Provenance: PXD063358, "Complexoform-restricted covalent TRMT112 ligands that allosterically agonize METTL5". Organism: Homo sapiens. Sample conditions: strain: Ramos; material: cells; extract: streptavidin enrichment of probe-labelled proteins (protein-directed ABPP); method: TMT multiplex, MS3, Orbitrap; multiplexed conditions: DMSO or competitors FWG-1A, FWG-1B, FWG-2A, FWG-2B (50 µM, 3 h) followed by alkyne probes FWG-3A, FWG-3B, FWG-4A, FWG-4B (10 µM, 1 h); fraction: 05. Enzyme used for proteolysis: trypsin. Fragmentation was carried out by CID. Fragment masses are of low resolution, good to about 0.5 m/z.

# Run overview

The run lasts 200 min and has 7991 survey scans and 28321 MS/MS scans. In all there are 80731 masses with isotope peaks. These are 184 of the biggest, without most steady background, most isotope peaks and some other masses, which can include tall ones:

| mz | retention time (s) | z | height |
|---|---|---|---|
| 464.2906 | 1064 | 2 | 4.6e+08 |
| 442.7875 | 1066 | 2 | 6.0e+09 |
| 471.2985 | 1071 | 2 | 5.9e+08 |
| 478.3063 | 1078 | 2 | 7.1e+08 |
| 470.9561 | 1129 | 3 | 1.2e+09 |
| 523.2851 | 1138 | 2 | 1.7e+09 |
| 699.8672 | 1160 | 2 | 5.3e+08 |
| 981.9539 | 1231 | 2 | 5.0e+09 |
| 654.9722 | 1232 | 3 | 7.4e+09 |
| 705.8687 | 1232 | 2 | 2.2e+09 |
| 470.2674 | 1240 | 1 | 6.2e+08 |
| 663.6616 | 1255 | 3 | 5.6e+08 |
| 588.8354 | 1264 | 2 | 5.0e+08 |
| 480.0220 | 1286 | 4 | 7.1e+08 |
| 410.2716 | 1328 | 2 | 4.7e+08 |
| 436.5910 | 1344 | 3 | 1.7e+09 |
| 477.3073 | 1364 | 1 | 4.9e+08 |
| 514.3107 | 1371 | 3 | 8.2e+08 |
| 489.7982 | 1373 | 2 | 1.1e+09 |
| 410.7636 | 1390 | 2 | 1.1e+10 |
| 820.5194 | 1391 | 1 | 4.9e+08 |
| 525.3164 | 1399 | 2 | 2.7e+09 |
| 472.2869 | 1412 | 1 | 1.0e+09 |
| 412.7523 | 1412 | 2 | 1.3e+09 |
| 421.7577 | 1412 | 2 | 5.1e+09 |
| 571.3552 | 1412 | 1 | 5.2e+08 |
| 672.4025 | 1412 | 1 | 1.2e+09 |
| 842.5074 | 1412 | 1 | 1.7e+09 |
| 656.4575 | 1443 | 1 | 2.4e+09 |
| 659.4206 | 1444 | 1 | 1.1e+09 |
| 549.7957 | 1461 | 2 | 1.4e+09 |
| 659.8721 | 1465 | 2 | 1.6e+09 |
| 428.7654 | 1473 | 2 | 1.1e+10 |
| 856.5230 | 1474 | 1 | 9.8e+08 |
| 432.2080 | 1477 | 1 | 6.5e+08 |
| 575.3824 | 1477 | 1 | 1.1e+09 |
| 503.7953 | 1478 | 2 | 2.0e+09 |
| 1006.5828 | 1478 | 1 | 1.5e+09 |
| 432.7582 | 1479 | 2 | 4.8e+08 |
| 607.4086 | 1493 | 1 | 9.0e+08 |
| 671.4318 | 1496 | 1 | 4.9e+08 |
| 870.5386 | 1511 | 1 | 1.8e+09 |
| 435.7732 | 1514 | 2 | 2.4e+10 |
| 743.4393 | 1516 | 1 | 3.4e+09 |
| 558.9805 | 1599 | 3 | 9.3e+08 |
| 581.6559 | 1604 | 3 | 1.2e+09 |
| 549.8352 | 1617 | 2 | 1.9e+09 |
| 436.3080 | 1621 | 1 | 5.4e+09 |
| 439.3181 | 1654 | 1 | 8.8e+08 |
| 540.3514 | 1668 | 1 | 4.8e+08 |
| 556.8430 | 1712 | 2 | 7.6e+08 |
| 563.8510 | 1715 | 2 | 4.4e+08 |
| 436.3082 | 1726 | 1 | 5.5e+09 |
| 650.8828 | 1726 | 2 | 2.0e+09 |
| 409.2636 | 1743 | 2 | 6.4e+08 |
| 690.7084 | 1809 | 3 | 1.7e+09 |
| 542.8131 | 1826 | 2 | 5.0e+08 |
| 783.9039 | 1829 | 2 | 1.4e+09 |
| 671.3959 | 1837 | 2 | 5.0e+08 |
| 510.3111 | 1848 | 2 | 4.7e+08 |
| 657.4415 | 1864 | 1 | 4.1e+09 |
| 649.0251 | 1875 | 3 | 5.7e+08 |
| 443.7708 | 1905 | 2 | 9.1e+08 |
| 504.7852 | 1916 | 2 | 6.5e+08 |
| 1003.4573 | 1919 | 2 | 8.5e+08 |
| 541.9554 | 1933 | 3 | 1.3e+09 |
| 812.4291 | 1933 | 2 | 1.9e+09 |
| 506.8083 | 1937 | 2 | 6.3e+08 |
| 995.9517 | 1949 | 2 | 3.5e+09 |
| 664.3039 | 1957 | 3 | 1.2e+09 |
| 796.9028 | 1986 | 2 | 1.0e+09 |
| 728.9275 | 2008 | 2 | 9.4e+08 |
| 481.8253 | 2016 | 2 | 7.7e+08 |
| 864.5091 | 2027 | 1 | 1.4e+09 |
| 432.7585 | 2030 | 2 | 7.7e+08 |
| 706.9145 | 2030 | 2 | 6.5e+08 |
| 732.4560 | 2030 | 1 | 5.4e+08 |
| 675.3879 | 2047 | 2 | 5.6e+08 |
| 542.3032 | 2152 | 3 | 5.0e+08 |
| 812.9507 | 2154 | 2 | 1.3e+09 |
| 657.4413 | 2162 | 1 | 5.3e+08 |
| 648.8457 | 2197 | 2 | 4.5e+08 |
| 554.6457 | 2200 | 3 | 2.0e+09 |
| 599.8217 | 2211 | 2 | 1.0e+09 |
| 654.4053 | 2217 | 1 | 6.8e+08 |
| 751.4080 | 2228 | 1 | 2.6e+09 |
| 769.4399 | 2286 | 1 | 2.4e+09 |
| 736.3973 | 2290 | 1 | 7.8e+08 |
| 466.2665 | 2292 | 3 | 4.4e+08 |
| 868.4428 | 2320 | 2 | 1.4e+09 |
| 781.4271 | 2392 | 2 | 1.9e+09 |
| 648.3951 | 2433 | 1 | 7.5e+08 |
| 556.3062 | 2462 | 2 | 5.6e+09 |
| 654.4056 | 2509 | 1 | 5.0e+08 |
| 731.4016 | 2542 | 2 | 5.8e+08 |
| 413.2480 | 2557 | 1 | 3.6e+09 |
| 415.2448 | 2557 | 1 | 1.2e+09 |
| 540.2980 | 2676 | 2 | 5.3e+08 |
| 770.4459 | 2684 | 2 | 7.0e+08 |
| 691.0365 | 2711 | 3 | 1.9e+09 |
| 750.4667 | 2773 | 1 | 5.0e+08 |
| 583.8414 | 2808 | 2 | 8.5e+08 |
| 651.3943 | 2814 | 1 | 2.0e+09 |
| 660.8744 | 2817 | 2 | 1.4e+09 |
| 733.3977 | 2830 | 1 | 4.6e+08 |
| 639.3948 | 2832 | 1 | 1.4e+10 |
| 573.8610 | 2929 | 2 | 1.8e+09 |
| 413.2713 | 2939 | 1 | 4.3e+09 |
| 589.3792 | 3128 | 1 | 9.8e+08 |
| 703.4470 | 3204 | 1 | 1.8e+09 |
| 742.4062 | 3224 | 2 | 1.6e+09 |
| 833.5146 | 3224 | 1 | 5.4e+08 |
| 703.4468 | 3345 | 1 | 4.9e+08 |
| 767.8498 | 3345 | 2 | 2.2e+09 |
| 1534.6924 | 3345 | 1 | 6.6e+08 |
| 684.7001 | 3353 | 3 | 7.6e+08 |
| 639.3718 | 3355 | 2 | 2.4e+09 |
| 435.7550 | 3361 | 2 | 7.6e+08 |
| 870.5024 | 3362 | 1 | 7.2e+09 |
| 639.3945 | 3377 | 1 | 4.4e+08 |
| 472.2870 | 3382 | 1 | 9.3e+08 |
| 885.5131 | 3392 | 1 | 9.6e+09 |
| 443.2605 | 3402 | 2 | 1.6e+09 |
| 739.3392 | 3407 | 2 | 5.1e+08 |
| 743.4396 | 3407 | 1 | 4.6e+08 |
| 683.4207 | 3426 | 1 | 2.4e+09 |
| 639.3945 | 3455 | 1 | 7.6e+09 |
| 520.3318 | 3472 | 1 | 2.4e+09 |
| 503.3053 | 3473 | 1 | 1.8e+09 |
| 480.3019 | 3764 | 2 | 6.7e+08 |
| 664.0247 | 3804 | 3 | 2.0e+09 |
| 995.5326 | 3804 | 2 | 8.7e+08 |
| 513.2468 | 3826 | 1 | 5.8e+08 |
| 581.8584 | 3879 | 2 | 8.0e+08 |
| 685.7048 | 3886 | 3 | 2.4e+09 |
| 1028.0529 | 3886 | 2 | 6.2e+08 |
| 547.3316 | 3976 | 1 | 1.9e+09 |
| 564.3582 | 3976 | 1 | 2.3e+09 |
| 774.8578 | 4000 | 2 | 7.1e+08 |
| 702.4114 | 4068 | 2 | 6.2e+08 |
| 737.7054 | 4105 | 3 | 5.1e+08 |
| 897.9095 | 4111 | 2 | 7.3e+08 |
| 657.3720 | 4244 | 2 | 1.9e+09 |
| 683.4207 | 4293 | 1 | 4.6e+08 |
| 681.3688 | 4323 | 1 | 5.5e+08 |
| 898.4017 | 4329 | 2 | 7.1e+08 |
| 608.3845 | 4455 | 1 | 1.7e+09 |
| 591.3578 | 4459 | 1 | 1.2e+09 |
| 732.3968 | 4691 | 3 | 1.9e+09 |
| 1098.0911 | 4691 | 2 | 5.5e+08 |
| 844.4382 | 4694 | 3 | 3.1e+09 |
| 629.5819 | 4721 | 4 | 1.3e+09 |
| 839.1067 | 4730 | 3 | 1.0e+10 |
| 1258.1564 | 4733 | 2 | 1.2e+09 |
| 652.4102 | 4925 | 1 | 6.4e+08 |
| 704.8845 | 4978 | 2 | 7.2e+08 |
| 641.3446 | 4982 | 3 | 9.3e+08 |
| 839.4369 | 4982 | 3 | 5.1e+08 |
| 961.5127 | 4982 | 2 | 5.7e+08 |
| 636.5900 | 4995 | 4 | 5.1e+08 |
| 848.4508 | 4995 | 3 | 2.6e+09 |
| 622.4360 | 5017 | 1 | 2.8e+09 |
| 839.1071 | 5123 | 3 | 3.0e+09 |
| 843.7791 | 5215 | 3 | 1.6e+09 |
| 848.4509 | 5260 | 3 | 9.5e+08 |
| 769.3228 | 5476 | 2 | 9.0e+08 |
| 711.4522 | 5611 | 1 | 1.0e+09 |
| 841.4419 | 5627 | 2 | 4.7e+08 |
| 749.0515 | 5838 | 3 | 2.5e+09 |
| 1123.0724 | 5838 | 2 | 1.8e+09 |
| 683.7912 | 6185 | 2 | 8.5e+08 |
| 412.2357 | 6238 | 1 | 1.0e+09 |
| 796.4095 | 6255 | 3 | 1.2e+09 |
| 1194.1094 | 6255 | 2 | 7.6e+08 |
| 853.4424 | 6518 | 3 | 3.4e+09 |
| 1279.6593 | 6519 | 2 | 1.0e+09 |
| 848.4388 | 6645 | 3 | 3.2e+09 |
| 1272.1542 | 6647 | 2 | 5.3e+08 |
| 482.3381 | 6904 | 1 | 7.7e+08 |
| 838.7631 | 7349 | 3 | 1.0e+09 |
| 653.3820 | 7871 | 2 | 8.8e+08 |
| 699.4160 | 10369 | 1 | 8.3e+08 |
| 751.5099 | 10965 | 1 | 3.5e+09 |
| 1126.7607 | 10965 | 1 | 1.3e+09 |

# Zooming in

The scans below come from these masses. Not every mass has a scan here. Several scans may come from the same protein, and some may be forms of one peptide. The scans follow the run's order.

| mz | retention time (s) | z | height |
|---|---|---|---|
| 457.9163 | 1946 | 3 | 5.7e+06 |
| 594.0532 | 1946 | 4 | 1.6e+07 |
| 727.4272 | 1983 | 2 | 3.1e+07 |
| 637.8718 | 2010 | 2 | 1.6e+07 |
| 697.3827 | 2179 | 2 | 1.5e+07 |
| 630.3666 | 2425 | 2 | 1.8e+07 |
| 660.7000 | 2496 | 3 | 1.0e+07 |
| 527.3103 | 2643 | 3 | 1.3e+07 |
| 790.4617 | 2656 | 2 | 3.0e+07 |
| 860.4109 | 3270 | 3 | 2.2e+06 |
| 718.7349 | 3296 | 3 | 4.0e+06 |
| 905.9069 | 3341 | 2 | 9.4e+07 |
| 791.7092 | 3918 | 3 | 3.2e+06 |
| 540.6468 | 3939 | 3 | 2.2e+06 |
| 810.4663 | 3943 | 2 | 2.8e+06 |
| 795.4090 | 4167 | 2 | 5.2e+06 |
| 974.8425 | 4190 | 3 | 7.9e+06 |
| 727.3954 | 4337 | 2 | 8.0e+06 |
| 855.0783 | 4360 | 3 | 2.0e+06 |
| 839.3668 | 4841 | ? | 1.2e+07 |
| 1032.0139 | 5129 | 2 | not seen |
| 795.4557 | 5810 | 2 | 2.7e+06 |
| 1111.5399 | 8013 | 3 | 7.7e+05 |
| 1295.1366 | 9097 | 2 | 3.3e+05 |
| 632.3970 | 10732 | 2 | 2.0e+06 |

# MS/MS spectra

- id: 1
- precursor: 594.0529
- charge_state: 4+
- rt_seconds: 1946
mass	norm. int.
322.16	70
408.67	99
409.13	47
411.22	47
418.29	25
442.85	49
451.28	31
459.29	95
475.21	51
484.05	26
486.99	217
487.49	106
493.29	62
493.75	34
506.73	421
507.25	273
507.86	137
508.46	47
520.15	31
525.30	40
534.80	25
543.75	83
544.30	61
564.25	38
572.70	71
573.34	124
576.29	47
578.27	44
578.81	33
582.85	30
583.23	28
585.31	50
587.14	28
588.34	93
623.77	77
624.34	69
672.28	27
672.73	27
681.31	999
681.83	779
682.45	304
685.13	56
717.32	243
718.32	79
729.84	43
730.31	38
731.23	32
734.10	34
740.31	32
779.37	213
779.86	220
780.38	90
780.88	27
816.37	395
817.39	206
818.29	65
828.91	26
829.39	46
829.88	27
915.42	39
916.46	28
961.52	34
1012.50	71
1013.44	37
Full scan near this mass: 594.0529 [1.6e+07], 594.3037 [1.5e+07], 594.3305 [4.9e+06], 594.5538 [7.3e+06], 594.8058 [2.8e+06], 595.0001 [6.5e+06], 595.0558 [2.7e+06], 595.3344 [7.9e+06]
Best match: (tmtpro)-RPPSAATTC(cam)DPVVEEHFR
Est. probability: 0.99
From: Transcription cofactor vestigial-like protein 4 (VGLL4, Q14135)
Annotated peaks:
322.16,y2
408.67,y6(2+)
459.29,y3
506.73,y8(2+)
543.75,b8(2+)
564.25,y9(2+)
588.34,y4
623.77,b9(2+)
681.31,b10(2+)
717.32,y5
718.32,y5+i
729.84,b11(2+)
779.86,b12(2+)
816.37,y6
817.39,y6+i
828.91,b13(2+)
915.42,y7
916.46,y7+i
1012.50,y8
1013.44,y8+i

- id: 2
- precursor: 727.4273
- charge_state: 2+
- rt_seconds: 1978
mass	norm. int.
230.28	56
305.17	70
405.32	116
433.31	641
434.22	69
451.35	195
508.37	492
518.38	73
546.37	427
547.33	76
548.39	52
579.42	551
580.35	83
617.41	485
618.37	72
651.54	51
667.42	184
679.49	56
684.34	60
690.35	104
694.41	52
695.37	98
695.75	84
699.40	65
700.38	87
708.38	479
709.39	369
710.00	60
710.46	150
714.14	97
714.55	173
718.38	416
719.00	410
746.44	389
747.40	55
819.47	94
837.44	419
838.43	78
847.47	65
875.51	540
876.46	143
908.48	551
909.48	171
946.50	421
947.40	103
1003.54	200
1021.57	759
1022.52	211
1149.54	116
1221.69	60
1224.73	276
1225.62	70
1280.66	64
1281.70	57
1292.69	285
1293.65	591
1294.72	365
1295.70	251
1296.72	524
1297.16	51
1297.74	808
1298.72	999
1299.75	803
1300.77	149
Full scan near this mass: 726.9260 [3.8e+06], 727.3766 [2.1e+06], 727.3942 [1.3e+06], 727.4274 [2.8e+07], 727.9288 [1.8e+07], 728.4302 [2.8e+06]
Best match: (tmtpro)-QLAEEAGK(tmtpro)
Est. probability: 0.99
From: Interferon regulatory factor 8 (IRF8, Q02556)
Annotated peaks:
405.32,a1
433.31,b1
451.35,y1
508.37,y2
518.38,a2
546.37,b2
547.33,b2+i
579.42,y3
580.35,y3+i
617.41,b3
618.37,b3+i
690.35,y4-18
708.38,y4
718.38,precursor-18(2+)
746.44,b4
747.40,b4+i
819.47,y5-18
837.44,y5
838.43,y5+i
847.47,a5
875.51,b5
876.46,b5+i
908.48,y6
909.48,y6+i
946.50,b6
947.40,b6+i
1003.54,b7
1021.57,y7
1022.52,y7+i

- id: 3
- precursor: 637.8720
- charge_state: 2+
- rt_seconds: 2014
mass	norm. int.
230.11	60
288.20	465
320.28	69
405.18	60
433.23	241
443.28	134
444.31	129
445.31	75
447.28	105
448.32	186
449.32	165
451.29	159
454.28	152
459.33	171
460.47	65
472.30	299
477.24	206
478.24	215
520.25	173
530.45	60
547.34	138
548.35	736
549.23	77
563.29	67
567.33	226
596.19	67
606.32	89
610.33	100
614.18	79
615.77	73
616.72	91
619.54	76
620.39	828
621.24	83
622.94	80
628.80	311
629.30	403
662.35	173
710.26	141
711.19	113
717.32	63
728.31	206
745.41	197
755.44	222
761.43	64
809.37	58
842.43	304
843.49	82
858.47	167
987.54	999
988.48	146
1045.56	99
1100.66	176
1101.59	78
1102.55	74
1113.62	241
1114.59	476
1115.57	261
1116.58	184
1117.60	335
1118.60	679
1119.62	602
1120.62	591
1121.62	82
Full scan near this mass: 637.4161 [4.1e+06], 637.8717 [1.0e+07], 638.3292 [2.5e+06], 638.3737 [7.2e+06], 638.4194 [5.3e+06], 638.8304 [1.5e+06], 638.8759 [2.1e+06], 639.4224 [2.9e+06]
Best match: (tmtpro)-QSPQLEIR
Est. probability: 0.98
From: Fc receptor-like A (FCRLA, Q7L513)
Annotated peaks:
288.20,y2
405.18,a1
433.23,b1
520.25,b2
530.45,y4
629.30,precursor-18(2+)
717.32,a4
728.31,b4-17
745.41,b4
755.44,y6
842.43,y7
843.49,y7+i
858.47,b5
987.54,b6
988.48,b6+i
1100.66,b7
1101.59,b7+i

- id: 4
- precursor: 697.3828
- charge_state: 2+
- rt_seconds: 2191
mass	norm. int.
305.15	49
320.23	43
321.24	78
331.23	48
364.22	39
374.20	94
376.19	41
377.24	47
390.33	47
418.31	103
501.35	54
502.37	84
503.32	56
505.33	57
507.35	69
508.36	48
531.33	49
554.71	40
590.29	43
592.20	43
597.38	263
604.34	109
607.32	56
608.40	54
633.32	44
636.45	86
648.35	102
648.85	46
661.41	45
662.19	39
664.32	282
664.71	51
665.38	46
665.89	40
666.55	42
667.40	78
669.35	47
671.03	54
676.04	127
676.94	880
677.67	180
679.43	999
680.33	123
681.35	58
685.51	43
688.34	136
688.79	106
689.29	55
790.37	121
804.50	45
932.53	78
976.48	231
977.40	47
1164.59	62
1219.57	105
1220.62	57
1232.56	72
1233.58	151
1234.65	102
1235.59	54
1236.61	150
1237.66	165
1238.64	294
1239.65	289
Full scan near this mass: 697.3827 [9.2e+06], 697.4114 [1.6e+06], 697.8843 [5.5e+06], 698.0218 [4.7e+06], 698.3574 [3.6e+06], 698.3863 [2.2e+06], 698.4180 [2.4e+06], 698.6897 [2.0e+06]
Best match: (tmtpro)-LGESLQSAER
Est. probability: 0.90
From: Kinesin-like protein KIF20A (KIF20A, O95235)
Annotated peaks:
390.33,a1
418.31,b1
590.29,y5
604.34,b3
688.34,precursor-18(2+)
790.37,y7
804.50,b5
932.53,b6
976.48,y9
977.40,y9+i
1219.57,b9
1220.62,b9+i

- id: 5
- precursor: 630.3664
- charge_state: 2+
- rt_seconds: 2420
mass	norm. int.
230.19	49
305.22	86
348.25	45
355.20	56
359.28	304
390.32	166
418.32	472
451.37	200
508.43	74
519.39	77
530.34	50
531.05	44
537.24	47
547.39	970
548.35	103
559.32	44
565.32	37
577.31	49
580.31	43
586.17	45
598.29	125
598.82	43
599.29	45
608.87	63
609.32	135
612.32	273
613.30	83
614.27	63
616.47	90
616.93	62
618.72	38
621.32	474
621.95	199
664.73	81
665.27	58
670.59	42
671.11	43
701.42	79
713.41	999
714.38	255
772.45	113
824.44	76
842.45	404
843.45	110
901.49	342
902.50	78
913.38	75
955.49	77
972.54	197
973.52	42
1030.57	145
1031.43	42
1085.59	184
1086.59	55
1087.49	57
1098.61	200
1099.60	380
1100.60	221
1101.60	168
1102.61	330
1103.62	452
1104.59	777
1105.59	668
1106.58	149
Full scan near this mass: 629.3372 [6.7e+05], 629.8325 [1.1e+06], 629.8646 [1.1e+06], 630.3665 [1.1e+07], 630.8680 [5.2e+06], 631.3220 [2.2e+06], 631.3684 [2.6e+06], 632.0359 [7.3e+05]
Best match: (tmtpro)-IEPGAEALR
Est. probability: 0.99
From: Kinesin-like protein KIF18B (KIF18B, Q86Y91)
Annotated peaks:
359.28,y3
390.32,a1
418.32,b1
519.39,a2
530.34,b2-17
547.39,b2
548.35,b2+i
559.32,y5
598.29,y6-18
616.47,a3 or y6
621.32,precursor-18(2+)
701.42,b4
713.41,y7
714.38,y7+i
772.45,b5
824.44,y8-18
842.45,y8
843.45,y8+i
901.49,b6
902.50,b6+i
972.54,b7
973.52,b7+i
1085.59,b8
1086.59,b8+i

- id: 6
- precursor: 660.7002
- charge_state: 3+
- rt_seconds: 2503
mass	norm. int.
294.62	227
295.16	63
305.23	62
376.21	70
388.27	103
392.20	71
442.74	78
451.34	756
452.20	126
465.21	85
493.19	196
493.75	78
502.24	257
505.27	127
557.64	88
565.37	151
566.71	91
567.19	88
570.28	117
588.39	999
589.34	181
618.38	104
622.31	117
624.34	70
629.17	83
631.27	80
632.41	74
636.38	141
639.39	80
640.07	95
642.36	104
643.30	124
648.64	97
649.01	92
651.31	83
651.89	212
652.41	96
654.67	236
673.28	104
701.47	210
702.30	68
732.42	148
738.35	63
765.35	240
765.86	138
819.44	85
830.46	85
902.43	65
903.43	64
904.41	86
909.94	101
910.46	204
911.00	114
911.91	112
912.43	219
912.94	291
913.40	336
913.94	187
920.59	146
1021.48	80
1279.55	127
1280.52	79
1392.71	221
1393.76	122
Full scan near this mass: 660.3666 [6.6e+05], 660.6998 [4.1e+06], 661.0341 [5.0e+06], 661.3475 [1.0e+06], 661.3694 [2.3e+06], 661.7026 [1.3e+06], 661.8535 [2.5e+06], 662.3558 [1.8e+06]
Best match: (tmtpro)-AELNSTTEELHK(tmtpro)
Est. probability: 0.99
From: Kinesin-like protein KIF20A (KIF20A, O95235)
Annotated peaks:
295.16,y2(2+)
376.21,b1
451.34,y1
452.20,y1+i
502.24,b7-18(2+)
505.27,b2
570.28,y2-18
588.39,y2
589.34,y2+i
618.38,b3
631.27,b9-18(2+)
654.67,precursor-18(3+)
701.47,y3
702.30,y3+i
732.42,b4
738.35,y10(2+)
765.35,b11(2+)
819.44,b5
830.46,y4
902.43,b6-18
920.59,b6
1021.48,b7
1279.55,b9
1280.52,b9+i
1392.71,b10
1393.76,b10+i

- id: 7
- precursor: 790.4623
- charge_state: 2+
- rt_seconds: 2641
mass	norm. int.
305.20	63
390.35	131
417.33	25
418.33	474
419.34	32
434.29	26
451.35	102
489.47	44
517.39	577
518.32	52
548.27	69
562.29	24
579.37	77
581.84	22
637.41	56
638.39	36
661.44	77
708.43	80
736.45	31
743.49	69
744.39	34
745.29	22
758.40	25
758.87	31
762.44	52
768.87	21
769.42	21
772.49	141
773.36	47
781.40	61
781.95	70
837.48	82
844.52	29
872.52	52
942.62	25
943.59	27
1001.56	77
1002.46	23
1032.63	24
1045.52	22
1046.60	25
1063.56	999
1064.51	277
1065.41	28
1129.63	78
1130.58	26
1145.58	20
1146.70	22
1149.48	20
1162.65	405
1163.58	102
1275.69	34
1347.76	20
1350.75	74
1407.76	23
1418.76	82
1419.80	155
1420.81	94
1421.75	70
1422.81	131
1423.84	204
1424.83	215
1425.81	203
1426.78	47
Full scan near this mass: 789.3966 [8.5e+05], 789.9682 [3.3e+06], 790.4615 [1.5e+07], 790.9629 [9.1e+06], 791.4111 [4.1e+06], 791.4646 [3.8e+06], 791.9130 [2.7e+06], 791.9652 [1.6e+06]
Best match: (tmtpro)-IVPEEEQK(tmtpro)
Est. probability: 0.99
From: Interferon regulatory factor 8 (IRF8, Q02556)
Annotated peaks:
390.35,a1
418.33,b1
434.29,y1-17
451.35,y1
489.47,a2
517.39,b2
518.32,b2+i
562.29,y2-17
579.37,y2
581.84,y7(2+)
708.43,y3
743.49,b4
744.39,b4+i
837.48,y4
844.52,a5
872.52,b5
1001.56,b6
1002.46,b6+i
1045.52,y6-18
1046.60,y6-17
1063.56,y6
1064.51,y6+i
1129.63,b7
1130.58,b7+i
1145.58,y7-17
1162.65,y7
1163.58,y7+i

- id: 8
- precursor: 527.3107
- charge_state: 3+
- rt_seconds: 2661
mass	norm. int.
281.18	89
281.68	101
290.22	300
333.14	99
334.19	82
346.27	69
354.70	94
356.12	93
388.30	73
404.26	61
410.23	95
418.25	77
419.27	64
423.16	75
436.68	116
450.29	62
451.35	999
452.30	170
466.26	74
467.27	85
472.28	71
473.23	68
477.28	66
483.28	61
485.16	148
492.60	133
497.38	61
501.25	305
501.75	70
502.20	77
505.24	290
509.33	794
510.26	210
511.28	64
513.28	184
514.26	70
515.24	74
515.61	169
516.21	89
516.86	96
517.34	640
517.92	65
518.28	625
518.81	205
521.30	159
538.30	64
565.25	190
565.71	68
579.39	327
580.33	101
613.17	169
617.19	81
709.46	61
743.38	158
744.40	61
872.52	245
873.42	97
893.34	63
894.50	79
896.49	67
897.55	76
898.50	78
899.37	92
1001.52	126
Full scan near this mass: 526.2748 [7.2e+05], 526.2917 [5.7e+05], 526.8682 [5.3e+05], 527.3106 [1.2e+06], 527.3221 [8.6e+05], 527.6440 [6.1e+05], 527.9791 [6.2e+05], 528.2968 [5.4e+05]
The same neutral mass as scan 7, in a different charge state and at about the same time. Shared peaks include that scan's b1, b2, b4, b5, b6, y1 and y2.
Best match: (tmtpro)-IVPEEEQK(tmtpro)
Est. probability: 0.99
From: Interferon regulatory factor 8 (IRF8, Q02556)
Annotated peaks:
290.22,y2(2+)
354.70,y3(2+)
410.23,y4-18(2+)
418.25,b1
436.68,b5(2+)
451.35,y1
452.30,y1+i
501.25,b6(2+)
517.34,b2
521.30,precursor-18(3+)
565.25,b7(2+)
579.39,y2
580.33,y2+i
743.38,b4
744.40,b4+i
872.52,b5
873.42,b5+i
1001.52,b6

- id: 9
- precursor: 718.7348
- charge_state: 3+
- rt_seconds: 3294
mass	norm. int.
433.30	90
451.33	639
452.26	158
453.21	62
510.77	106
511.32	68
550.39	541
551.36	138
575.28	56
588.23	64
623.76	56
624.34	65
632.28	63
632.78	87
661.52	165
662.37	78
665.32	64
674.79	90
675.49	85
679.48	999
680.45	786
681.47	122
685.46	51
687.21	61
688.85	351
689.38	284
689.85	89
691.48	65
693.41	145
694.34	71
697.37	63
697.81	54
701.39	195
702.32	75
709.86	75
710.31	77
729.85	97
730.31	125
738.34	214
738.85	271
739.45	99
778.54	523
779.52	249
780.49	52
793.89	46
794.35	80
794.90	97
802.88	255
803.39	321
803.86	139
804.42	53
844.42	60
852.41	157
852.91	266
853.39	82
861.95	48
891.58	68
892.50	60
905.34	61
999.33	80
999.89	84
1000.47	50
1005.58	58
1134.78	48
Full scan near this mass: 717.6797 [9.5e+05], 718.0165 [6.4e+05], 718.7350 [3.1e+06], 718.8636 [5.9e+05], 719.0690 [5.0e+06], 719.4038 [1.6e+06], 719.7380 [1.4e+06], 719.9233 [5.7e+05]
Best match: (tmtpro)-KPYPDDENLVEVK(tmtpro)
Est. probability: 0.55
Runners-up: K(tmtpro)PYPDDENLVEVK(tmtpro) (0.45)
The doubt is over which residue is modified.
From: Puromycin-sensitive aminopeptidase (NPEPPS, P55786) (or a close relative)
Annotated peaks for the leading candidate:
433.30,b1
451.33,y1
452.26,y1+i
510.77,b6(2+)
550.39,y2
551.36,y2+i
575.28,b7(2+)
632.78,b8(2+)
661.52,y3-18
675.49,b3-18
679.48,y3
688.85,b9(2+)
693.41,b3
694.34,b3+i
729.85,b10-17(2+) or b10-18(2+)
738.85,b10(2+)
778.54,y4
779.52,y4+i
803.39,b11(2+)
852.41,b12(2+) or y12-18(2+)
891.58,y5
1005.58,y6
1134.78,y7

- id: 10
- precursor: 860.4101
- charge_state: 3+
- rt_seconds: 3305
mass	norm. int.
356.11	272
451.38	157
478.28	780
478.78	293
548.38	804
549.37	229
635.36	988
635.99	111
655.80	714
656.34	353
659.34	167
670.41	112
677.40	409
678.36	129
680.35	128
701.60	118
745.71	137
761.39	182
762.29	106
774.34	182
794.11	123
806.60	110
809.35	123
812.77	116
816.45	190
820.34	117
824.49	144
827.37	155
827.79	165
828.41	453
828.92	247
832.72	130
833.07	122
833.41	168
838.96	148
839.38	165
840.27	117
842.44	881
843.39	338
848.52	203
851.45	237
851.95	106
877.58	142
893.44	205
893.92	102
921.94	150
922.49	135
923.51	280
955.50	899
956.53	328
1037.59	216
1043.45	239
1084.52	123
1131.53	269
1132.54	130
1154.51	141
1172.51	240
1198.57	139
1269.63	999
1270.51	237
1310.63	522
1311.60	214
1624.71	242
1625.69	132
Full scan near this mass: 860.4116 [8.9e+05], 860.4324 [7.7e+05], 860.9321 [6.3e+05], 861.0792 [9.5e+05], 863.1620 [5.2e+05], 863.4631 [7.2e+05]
Best match: (tmtpro)-SC(cam)GAGSVM(ox)QAPEEPPPDQVFR
Est. probability: 0.99
From: Interferon regulatory factor 8 (IRF8, Q02556)
Annotated peaks:
478.28,y8(2+)
549.37,y4
635.36,b10(2+)
655.80,y11(2+)
680.35,b4
761.39,y6
762.29,y6+i
812.77,b13(2+)
824.49,b6
828.92,y14(2+)
921.94,y16(2+)
923.51,b7
955.50,y8
956.53,y8+i
1084.52,y9
1198.57,b9
1269.63,b10
1270.51,b10+i
1310.63,y11
1311.60,y11+i
1624.71,b13
1625.69,b13+i

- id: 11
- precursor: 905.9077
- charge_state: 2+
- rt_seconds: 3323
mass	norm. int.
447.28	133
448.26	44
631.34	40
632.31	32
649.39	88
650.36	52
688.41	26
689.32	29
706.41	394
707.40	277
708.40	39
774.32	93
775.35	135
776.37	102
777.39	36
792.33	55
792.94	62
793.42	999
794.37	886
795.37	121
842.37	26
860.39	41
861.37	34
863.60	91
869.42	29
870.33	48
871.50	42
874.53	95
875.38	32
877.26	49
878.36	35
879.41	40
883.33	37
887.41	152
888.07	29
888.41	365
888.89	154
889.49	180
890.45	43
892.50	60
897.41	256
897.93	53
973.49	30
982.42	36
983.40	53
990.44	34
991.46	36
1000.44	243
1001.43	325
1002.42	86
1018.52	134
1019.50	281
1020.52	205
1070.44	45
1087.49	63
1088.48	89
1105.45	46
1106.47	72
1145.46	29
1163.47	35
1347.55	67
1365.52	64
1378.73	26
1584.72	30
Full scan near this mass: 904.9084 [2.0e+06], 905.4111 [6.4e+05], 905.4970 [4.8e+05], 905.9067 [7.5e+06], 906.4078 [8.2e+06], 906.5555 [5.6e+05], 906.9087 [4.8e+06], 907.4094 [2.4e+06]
Best match: no peptide assigned

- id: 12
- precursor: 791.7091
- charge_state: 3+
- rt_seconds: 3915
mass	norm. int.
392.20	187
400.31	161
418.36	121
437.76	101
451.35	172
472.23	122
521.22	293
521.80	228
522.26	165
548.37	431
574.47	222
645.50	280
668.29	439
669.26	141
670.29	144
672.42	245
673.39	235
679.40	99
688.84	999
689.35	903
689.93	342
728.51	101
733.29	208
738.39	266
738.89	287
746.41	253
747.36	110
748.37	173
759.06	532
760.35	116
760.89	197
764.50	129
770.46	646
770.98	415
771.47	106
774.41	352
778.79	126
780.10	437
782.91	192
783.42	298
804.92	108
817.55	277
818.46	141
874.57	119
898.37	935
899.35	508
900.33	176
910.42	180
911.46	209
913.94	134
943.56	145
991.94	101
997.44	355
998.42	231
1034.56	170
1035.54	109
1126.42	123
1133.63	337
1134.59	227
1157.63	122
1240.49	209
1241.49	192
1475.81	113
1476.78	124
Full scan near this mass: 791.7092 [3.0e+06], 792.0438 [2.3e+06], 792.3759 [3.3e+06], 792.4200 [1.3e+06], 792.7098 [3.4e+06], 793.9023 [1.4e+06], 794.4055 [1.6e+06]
Best match: (tmtpro)-LGVATAGC(cam)VNEVTEM(ox)EC(cam)GR
Est. probability: 0.99
From: Interferon regulatory factor 8 (IRF8, Q02556)
Annotated peaks:
392.20,y3
418.36,b1
521.22,y4
574.47,b3
645.50,b4
668.29,y5
669.26,y5+i
670.29,y11(2+)
688.84,b11(2+)
728.51,b5-18
738.89,b12(2+)
746.41,b5
747.36,b5+i
778.79,y13(2+)
780.10,b13-18(2+)
817.55,b6
818.46,b6+i
874.57,b7
898.37,y7
899.35,y7+i
997.44,y8
998.42,y8+i
1034.56,b8
1035.54,b8+i
1126.42,y9
1133.63,b9
1134.59,b9+i
1240.49,y10
1241.49,y10+i
1475.81,b12
1476.78,b12+i

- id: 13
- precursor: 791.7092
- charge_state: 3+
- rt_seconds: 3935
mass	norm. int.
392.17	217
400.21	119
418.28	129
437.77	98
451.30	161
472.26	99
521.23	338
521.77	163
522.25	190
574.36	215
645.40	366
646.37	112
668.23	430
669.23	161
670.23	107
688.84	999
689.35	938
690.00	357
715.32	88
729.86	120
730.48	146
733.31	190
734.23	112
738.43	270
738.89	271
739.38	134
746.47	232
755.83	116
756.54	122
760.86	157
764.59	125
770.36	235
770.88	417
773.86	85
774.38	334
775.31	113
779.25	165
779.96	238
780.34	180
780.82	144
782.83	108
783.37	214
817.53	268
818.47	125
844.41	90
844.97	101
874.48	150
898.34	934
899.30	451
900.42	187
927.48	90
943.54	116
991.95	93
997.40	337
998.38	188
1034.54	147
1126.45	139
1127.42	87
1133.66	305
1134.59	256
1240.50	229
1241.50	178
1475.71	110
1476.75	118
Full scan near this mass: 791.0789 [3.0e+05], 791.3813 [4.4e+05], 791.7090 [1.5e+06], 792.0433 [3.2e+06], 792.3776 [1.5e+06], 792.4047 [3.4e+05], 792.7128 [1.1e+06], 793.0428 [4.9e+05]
Same precursor as scan 12 and at about the same time. Shared peaks include that scan's b12(2+), y3, y4, y5, y7, y8, y9 and y10.
Best match: (tmtpro)-LGVATAGC(cam)VNEVTEM(ox)EC(cam)GR
Est. probability: 0.99
From: Interferon regulatory factor 8 (IRF8, Q02556)
Annotated peaks:
392.17,y3
418.28,b1
521.23,y4
574.36,b3
645.40,b4
646.37,b4+i
668.23,y5
669.23,y5+i
688.84,b11(2+)
738.89,b12(2+)
746.47,b5
779.25,y6-18 or y13(2+)
779.96,b13-18(2+)
817.53,b6
818.47,b6+i
844.41,b14-18(2+)
874.48,b7
898.34,y7
899.30,y7+i
991.95,b16(2+)
997.40,y8
998.38,y8+i
1034.54,b8
1126.45,y9
1127.42,y9+i
1133.66,b9
1134.59,b9+i
1240.50,y10
1241.50,y10+i
1475.71,b12
1476.75,b12+i

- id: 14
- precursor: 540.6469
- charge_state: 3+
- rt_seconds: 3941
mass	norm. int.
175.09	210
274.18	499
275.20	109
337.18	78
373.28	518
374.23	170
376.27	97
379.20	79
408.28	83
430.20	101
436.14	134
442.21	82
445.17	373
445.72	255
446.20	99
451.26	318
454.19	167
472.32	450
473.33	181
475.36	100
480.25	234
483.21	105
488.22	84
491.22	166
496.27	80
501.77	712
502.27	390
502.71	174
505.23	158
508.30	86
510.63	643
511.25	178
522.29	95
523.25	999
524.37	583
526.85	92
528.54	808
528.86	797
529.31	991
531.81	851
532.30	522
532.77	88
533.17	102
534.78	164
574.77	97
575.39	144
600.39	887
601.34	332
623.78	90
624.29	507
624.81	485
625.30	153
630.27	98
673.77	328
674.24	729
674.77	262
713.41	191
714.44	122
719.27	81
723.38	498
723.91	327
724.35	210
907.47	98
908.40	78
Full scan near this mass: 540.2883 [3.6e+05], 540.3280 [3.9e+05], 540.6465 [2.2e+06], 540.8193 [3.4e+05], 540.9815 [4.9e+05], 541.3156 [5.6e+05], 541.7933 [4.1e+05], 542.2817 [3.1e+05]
Best match: (tmtpro)-AVEDSTLQVVVR
Est. probability: 0.90
From: Kinesin-like protein KIF18B (KIF18B, Q86Y91)
Annotated peaks:
175.09,y1
274.18,y2
373.28,y3
374.23,y3+i
376.27,b1
451.26,y8(2+)
454.19,b6(2+) or y4-18
472.32,y4
473.33,y4+i
475.36,b2
501.77,b7-18(2+)
510.63,b7(2+)
534.78,precursor-18(3+)
574.77,b8(2+)
600.39,y5
601.34,y5+i
624.29,b9(2+)
674.24,b10(2+)
713.41,y6
719.27,b4
723.38,b11(2+)
907.47,b6

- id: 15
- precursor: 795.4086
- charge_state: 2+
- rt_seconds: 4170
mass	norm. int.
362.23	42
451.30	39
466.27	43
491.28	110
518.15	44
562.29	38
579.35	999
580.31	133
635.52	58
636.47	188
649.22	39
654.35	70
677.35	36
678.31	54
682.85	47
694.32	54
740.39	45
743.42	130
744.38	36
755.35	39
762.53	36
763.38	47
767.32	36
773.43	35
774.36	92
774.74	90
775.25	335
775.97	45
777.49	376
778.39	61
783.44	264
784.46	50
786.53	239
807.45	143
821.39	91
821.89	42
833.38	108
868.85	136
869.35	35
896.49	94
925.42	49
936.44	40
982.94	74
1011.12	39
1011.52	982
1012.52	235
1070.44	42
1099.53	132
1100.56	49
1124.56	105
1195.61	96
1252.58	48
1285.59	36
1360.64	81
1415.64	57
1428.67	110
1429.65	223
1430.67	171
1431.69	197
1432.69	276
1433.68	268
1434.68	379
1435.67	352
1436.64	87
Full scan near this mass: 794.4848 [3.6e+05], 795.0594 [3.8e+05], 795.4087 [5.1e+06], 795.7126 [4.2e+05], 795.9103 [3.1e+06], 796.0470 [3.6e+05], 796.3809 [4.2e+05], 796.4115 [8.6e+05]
Best match: (tmtpro)-GEYEIDIAGYR
Est. probability: 0.99
From: Pyruvate dehydrogenase phosphatase regulatory subunit, mitochondrial (PDPR, Q8NCN5)
Annotated peaks:
362.23,b1
466.27,y4
491.28,b2
562.29,y5-17
579.35,y5
580.31,y5+i
636.47,b3-18
654.35,b3
677.35,y6-17
694.32,y6
755.35,a4
783.44,b4
784.46,b4+i
786.53,precursor-18(2+)
807.45,y7
896.49,b5
936.44,y8
1011.52,b6
1012.52,b6+i
1099.53,y9
1100.56,y9+i
1124.56,b7
1195.61,b8
1252.58,b9
1415.64,b10

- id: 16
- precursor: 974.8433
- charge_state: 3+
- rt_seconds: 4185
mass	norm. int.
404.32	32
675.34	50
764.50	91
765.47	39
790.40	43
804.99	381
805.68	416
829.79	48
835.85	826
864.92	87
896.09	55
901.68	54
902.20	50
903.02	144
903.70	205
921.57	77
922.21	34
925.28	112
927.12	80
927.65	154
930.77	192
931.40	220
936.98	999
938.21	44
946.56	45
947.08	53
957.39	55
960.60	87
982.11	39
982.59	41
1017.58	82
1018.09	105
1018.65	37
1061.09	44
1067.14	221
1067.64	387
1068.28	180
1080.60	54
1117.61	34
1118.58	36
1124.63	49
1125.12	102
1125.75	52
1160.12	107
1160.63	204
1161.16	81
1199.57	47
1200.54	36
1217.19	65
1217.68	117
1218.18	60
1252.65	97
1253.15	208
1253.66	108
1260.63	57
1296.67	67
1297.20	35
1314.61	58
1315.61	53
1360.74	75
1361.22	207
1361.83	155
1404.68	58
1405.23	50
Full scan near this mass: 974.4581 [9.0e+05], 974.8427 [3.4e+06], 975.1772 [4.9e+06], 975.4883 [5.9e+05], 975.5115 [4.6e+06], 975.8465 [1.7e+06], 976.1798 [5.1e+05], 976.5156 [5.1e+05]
Best match: (tmtpro)-VGDSTPVSEK(tmtpro)PVSAAVDANASESP
Est. probability: 0.99
From: Golgi reassembly-stacking protein 2 (GORASP2, Q9H8Y8)
Annotated peaks:
404.32,b1
675.34,y7
764.50,b5
765.47,b5+i
790.40,y8
804.99,b10(2+)
903.02,b12(2+)
946.56,b13(2+)
960.60,y10 or b7
1017.58,b15(2+)
1067.14,b16(2+)
1118.58,y12
1125.12,b17(2+)
1160.63,b18(2+)
1217.19,b19(2+)
1217.68,y13
1253.15,b20(2+)
1314.61,y14
1315.61,y14+i
1360.74,b22(2+)

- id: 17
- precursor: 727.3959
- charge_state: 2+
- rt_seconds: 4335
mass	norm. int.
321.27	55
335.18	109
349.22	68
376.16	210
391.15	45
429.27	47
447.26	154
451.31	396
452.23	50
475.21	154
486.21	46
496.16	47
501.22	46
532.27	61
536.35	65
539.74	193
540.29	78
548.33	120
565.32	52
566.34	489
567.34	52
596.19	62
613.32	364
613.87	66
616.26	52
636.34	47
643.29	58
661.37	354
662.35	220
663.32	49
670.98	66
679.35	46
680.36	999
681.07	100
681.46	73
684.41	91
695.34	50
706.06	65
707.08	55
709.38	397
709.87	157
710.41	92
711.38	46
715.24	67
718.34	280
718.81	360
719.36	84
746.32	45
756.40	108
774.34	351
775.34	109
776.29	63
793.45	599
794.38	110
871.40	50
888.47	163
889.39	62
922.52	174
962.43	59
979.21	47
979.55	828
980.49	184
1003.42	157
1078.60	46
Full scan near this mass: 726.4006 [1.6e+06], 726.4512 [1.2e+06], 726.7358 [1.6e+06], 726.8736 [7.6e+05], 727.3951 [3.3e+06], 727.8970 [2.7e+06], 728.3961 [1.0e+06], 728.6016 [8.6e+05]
Best match: IDFVGELNDK(tmtpro)
Est. probability: 0.99
From: Puromycin-sensitive aminopeptidase (NPEPPS, P55786) (or a close relative)
Annotated peaks:
376.16,b3
447.26,a4
451.31,y1
452.23,y1+i
475.21,b4
532.27,b5
539.74,y7(2+)
548.33,y2-18
566.34,y2
567.34,y2+i
613.32,y8(2+)
643.29,b6-18
661.37,b6
670.98,y9(2+)
680.36,y3
718.81,precursor-18(2+)
756.40,b7-18
774.34,b7
775.34,b7+i
793.45,y4
794.38,y4+i
871.40,b8-17
888.47,b8
889.39,b8+i
922.52,y5
962.43,y6-17
979.55,y6
980.49,y6+i
1003.42,b9
1078.60,y7

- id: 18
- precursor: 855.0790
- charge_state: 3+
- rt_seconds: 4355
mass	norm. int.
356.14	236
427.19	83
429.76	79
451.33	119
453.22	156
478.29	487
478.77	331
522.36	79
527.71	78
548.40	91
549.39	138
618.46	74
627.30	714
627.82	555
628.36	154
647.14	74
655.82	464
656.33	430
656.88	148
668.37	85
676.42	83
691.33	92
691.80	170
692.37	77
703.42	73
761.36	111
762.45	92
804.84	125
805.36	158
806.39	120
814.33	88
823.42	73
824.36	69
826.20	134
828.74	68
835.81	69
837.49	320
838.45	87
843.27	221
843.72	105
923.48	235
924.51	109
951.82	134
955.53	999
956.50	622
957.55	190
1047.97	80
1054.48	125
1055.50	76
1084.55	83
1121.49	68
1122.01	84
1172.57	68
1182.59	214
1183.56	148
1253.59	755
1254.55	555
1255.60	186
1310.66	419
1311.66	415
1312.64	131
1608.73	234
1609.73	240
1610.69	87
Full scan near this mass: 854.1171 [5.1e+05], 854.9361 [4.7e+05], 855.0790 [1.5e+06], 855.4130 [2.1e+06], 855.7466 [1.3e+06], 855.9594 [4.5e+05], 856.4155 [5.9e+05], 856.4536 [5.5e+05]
Against scan 10, this peptide measures about 15.99 Da lighter. Shared peaks include that scan's b7, y4, y6, y8, y8(2+), y9, y11 and y11(2+). Moved by the same mass, divided by the ion's charge: scan 10's b9 to 1182.59, b10 to 1253.59, b10(2+) to 627.30, b13 to 1608.73.
Best match: (tmtpro)-SC(cam)GAGSVMQAPEEPPPDQVFR
Est. probability: 0.99
From: Interferon regulatory factor 8 (IRF8, Q02556)
Annotated peaks:
429.76,y7(2+)
478.29,y8(2+)
527.71,b8(2+)
549.39,y4
618.46,b10-18(2+)
627.30,b10(2+)
655.82,y11(2+)
691.80,y12(2+)
761.36,y6
805.36,b13(2+)
923.48,b7
924.51,b7+i
955.53,y8
956.50,y8+i
1054.48,b8
1055.50,b8+i
1084.55,y9
1122.01,b19(2+)
1182.59,b9
1183.56,b9+i
1253.59,b10
1254.55,b10+i
1310.66,y11
1311.66,y11+i
1608.73,b13
1609.73,b13+i

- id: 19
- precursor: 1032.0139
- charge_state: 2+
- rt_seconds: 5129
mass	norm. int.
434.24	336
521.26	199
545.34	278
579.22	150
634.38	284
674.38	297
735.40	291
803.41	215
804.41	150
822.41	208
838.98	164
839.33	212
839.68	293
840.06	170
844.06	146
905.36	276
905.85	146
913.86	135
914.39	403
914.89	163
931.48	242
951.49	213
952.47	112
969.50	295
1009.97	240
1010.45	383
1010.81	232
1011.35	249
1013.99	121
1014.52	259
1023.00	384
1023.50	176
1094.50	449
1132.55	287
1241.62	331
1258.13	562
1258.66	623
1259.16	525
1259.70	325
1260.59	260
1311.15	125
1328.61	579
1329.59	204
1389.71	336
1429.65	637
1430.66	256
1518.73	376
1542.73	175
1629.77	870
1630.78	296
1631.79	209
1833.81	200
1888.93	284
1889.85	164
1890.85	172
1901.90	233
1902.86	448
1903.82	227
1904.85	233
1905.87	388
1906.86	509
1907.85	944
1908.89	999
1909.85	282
Best match: (tmtpro)-ESLTSFYQEEIQER
Est. probability: 0.99
From: Kinesin-like protein KIF20A (KIF20A, O95235)
Annotated peaks:
434.24,b1
521.26,b2
545.34,y4
634.38,b3
674.38,y5
735.40,b4
803.41,y6
822.41,b5
914.39,y7-17
931.48,y7
951.49,b6-18
952.47,b6-18+i
969.50,b6
1023.00,precursor-18(2+)
1094.50,y8
1132.55,b7
1241.62,y9
1328.61,y10
1329.59,y10+i
1389.71,b9
1429.65,y11
1430.66,y11+i
1518.73,b10
1542.73,y12
1629.77,y13
1630.78,y13+i
1888.93,b13
1889.85,b13+i

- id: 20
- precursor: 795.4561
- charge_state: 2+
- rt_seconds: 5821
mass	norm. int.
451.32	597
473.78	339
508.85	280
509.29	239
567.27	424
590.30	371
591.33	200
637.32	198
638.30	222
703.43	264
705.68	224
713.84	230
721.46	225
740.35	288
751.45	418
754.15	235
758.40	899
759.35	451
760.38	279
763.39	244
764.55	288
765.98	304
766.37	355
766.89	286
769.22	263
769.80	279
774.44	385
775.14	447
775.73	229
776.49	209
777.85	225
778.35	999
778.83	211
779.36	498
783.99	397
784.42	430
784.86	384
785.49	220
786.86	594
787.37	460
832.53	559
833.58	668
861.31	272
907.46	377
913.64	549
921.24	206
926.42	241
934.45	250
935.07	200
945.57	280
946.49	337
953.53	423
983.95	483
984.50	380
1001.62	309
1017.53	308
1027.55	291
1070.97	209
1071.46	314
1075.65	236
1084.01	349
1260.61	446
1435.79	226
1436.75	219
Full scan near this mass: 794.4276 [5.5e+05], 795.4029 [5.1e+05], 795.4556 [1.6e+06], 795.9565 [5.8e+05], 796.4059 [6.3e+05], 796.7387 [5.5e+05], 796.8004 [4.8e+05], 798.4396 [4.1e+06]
Best match: unknown

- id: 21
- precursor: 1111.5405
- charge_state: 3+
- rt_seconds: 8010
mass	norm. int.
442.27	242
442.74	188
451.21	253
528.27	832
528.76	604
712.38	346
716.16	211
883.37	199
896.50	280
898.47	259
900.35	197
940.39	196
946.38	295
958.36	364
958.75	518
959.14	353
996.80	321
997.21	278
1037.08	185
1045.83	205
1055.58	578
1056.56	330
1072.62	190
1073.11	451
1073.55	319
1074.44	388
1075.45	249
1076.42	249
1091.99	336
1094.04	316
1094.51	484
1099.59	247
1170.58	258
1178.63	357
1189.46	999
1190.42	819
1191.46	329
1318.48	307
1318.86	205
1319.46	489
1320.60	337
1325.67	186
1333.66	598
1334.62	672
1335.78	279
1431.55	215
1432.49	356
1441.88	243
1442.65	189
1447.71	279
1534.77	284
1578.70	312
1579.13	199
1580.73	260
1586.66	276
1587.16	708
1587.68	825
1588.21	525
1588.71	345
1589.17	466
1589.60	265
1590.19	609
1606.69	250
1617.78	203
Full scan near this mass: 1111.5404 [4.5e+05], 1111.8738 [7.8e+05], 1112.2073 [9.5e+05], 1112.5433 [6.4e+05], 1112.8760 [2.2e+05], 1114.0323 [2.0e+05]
Best match: (ac)-SSEDREAQEDELLALASIYDGDEFRK(tmtpro)
Est. probability: 0.90
From: E3 ubiquitin-protein ligase RNF14 (RNF14, Q9UBS8)
Annotated peaks:
442.27,y4(2+)
451.21,y1
528.27,y6(2+)
883.37,y4
900.35,b16(2+) or y21-18(3+)
958.36,y22(3+)
996.80,y23(3+)
1055.58,y6
1056.56,y6+i
1072.62,y16(2+)
1074.44,b9
1075.45,b9+i
1170.58,y7
1189.46,b10
1190.42,b10+i
1318.48,b11
1333.66,y8
1431.55,b12
1441.88,b25(2+)

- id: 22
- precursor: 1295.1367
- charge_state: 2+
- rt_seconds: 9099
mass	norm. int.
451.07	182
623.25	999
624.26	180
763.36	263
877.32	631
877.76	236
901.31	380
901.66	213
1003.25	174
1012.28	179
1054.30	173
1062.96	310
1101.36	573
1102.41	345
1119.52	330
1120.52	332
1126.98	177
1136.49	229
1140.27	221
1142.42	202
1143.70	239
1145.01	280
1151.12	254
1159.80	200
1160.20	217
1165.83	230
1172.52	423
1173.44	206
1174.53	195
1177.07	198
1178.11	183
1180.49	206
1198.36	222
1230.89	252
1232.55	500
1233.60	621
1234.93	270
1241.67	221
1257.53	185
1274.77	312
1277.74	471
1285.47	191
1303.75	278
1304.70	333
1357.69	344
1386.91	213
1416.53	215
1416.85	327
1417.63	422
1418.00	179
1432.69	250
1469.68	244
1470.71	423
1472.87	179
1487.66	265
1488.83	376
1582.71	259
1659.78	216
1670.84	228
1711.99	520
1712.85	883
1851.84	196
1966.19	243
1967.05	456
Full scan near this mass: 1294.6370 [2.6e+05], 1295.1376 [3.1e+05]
Best match: (tmtpro)-EAQEDELLALASIYDGDEFR via the M+1 peak
Est. probability: 0.99
From: E3 ubiquitin-protein ligase RNF14 (RNF14, Q9UBS8)
Annotated peaks:
451.07,y3
623.25,y5
624.26,y5+i
877.32,b5
901.31,y7
1101.36,y9
1102.41,y9+i
1119.52,b7
1172.52,y10
1173.44,y10+i
1232.55,b8
1303.75,b9
1416.85,b10
1469.68,y13
1470.71,b11-17
1487.66,b11
1582.71,y14
1670.84,b13-17
1711.99,y15
1966.19,b15

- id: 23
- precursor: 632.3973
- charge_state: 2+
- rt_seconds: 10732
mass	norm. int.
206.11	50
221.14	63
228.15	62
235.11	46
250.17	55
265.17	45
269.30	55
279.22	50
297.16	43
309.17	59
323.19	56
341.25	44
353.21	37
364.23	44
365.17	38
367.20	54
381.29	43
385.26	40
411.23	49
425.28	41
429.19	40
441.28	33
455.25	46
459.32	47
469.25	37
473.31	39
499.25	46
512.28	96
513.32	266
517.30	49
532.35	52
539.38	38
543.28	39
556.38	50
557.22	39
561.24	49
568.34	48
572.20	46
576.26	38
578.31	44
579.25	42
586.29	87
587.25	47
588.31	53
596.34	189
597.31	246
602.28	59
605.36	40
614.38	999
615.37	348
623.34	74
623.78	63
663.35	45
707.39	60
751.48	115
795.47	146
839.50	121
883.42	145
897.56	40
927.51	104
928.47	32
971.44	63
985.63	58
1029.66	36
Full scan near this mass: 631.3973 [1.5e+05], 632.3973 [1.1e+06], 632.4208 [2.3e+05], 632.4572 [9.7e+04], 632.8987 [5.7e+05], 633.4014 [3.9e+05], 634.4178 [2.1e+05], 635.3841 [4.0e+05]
Best match: unidentified

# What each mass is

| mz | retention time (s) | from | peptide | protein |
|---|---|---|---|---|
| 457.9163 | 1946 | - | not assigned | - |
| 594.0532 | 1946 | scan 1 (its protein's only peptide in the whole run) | (tmtpro)-RPPSAATTC(cam)DPVVEEHFR | VGLL4 (rests on one peptide) |
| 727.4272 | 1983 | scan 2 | (tmtpro)-QLAEEAGK(tmtpro) | IRF8 |
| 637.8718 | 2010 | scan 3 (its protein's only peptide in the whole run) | (tmtpro)-QSPQLEIR | FCRLA (rests on one peptide) |
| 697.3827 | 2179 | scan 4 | (tmtpro)-LGESLQSAER | KIF20A |
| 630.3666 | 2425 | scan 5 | (tmtpro)-IEPGAEALR | KIF18B |
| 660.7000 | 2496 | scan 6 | (tmtpro)-AELNSTTEELHK(tmtpro) | KIF20A |
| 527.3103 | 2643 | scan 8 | (tmtpro)-IVPEEEQK(tmtpro) | IRF8 |
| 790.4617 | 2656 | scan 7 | (tmtpro)-IVPEEEQK(tmtpro) | IRF8 |
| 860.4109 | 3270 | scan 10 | (tmtpro)-SC(cam)GAGSVM(ox)QAPEEPPPDQVFR | IRF8 |
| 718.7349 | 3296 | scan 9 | (tmtpro)-KPYPDDENLVEVK(tmtpro) (site uncertain) | NPEPPS (or a close relative) |
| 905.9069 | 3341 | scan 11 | not assigned | - |
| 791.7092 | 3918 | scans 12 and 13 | (tmtpro)-LGVATAGC(cam)VNEVTEM(ox)EC(cam)GR | IRF8 |
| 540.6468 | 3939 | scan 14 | (tmtpro)-AVEDSTLQVVVR | KIF18B |
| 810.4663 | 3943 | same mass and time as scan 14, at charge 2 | (tmtpro)-AVEDSTLQVVVR | KIF18B |
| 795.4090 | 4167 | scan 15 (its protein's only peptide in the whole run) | (tmtpro)-GEYEIDIAGYR | PDPR (rests on one peptide) |
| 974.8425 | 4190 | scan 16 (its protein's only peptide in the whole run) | (tmtpro)-VGDSTPVSEK(tmtpro)PVSAAVDANASESP | GORASP2 (rests on one peptide) |
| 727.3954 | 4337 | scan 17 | IDFVGELNDK(tmtpro) | NPEPPS (or a close relative) |
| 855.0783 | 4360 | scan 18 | (tmtpro)-SC(cam)GAGSVMQAPEEPPPDQVFR | IRF8 |
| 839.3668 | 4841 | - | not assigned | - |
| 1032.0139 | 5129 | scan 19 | (tmtpro)-ESLTSFYQEEIQER | KIF20A |
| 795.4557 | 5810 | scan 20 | not assigned | - |
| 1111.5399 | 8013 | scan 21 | (ac)-SSEDREAQEDELLALASIYDGDEFRK(tmtpro) | RNF14 |
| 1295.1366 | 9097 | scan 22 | (tmtpro)-EAQEDELLALASIYDGDEFR via the M+1 peak | RNF14 |
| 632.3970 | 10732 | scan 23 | not assigned | - |

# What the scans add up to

- Scans 2, 7, 8, 10, 12, 13 and 18: 4 peptides of Interferon regulatory factor 8 (IRF8, Q02556). These scans cover residues 112-119, 122-140 and 376-404 of its 426 residues.
- Scans 4, 6 and 19: 3 peptides of Kinesin-like protein KIF20A (KIF20A, O95235). These scans cover residues 631-644, 701-712 and 751-760 of its 890 residues.
- Scans 5 and 14: 2 peptides of Kinesin-like protein KIF18B (KIF18B, Q86Y91). These scans cover residues 2-13 and 548-556 of its 852 residues.
- Scans 9 and 17: 2 peptides of Puromycin-sensitive aminopeptidase (NPEPPS, P55786). These scans cover residues 146-155 and 222-234 of its 919 residues. Each could also come from a close relative.
- Scans 21 and 22: 2 peptides of E3 ubiquitin-protein ligase RNF14 (RNF14, Q9UBS8). These scans cover residues 2-27 of its 474 residues.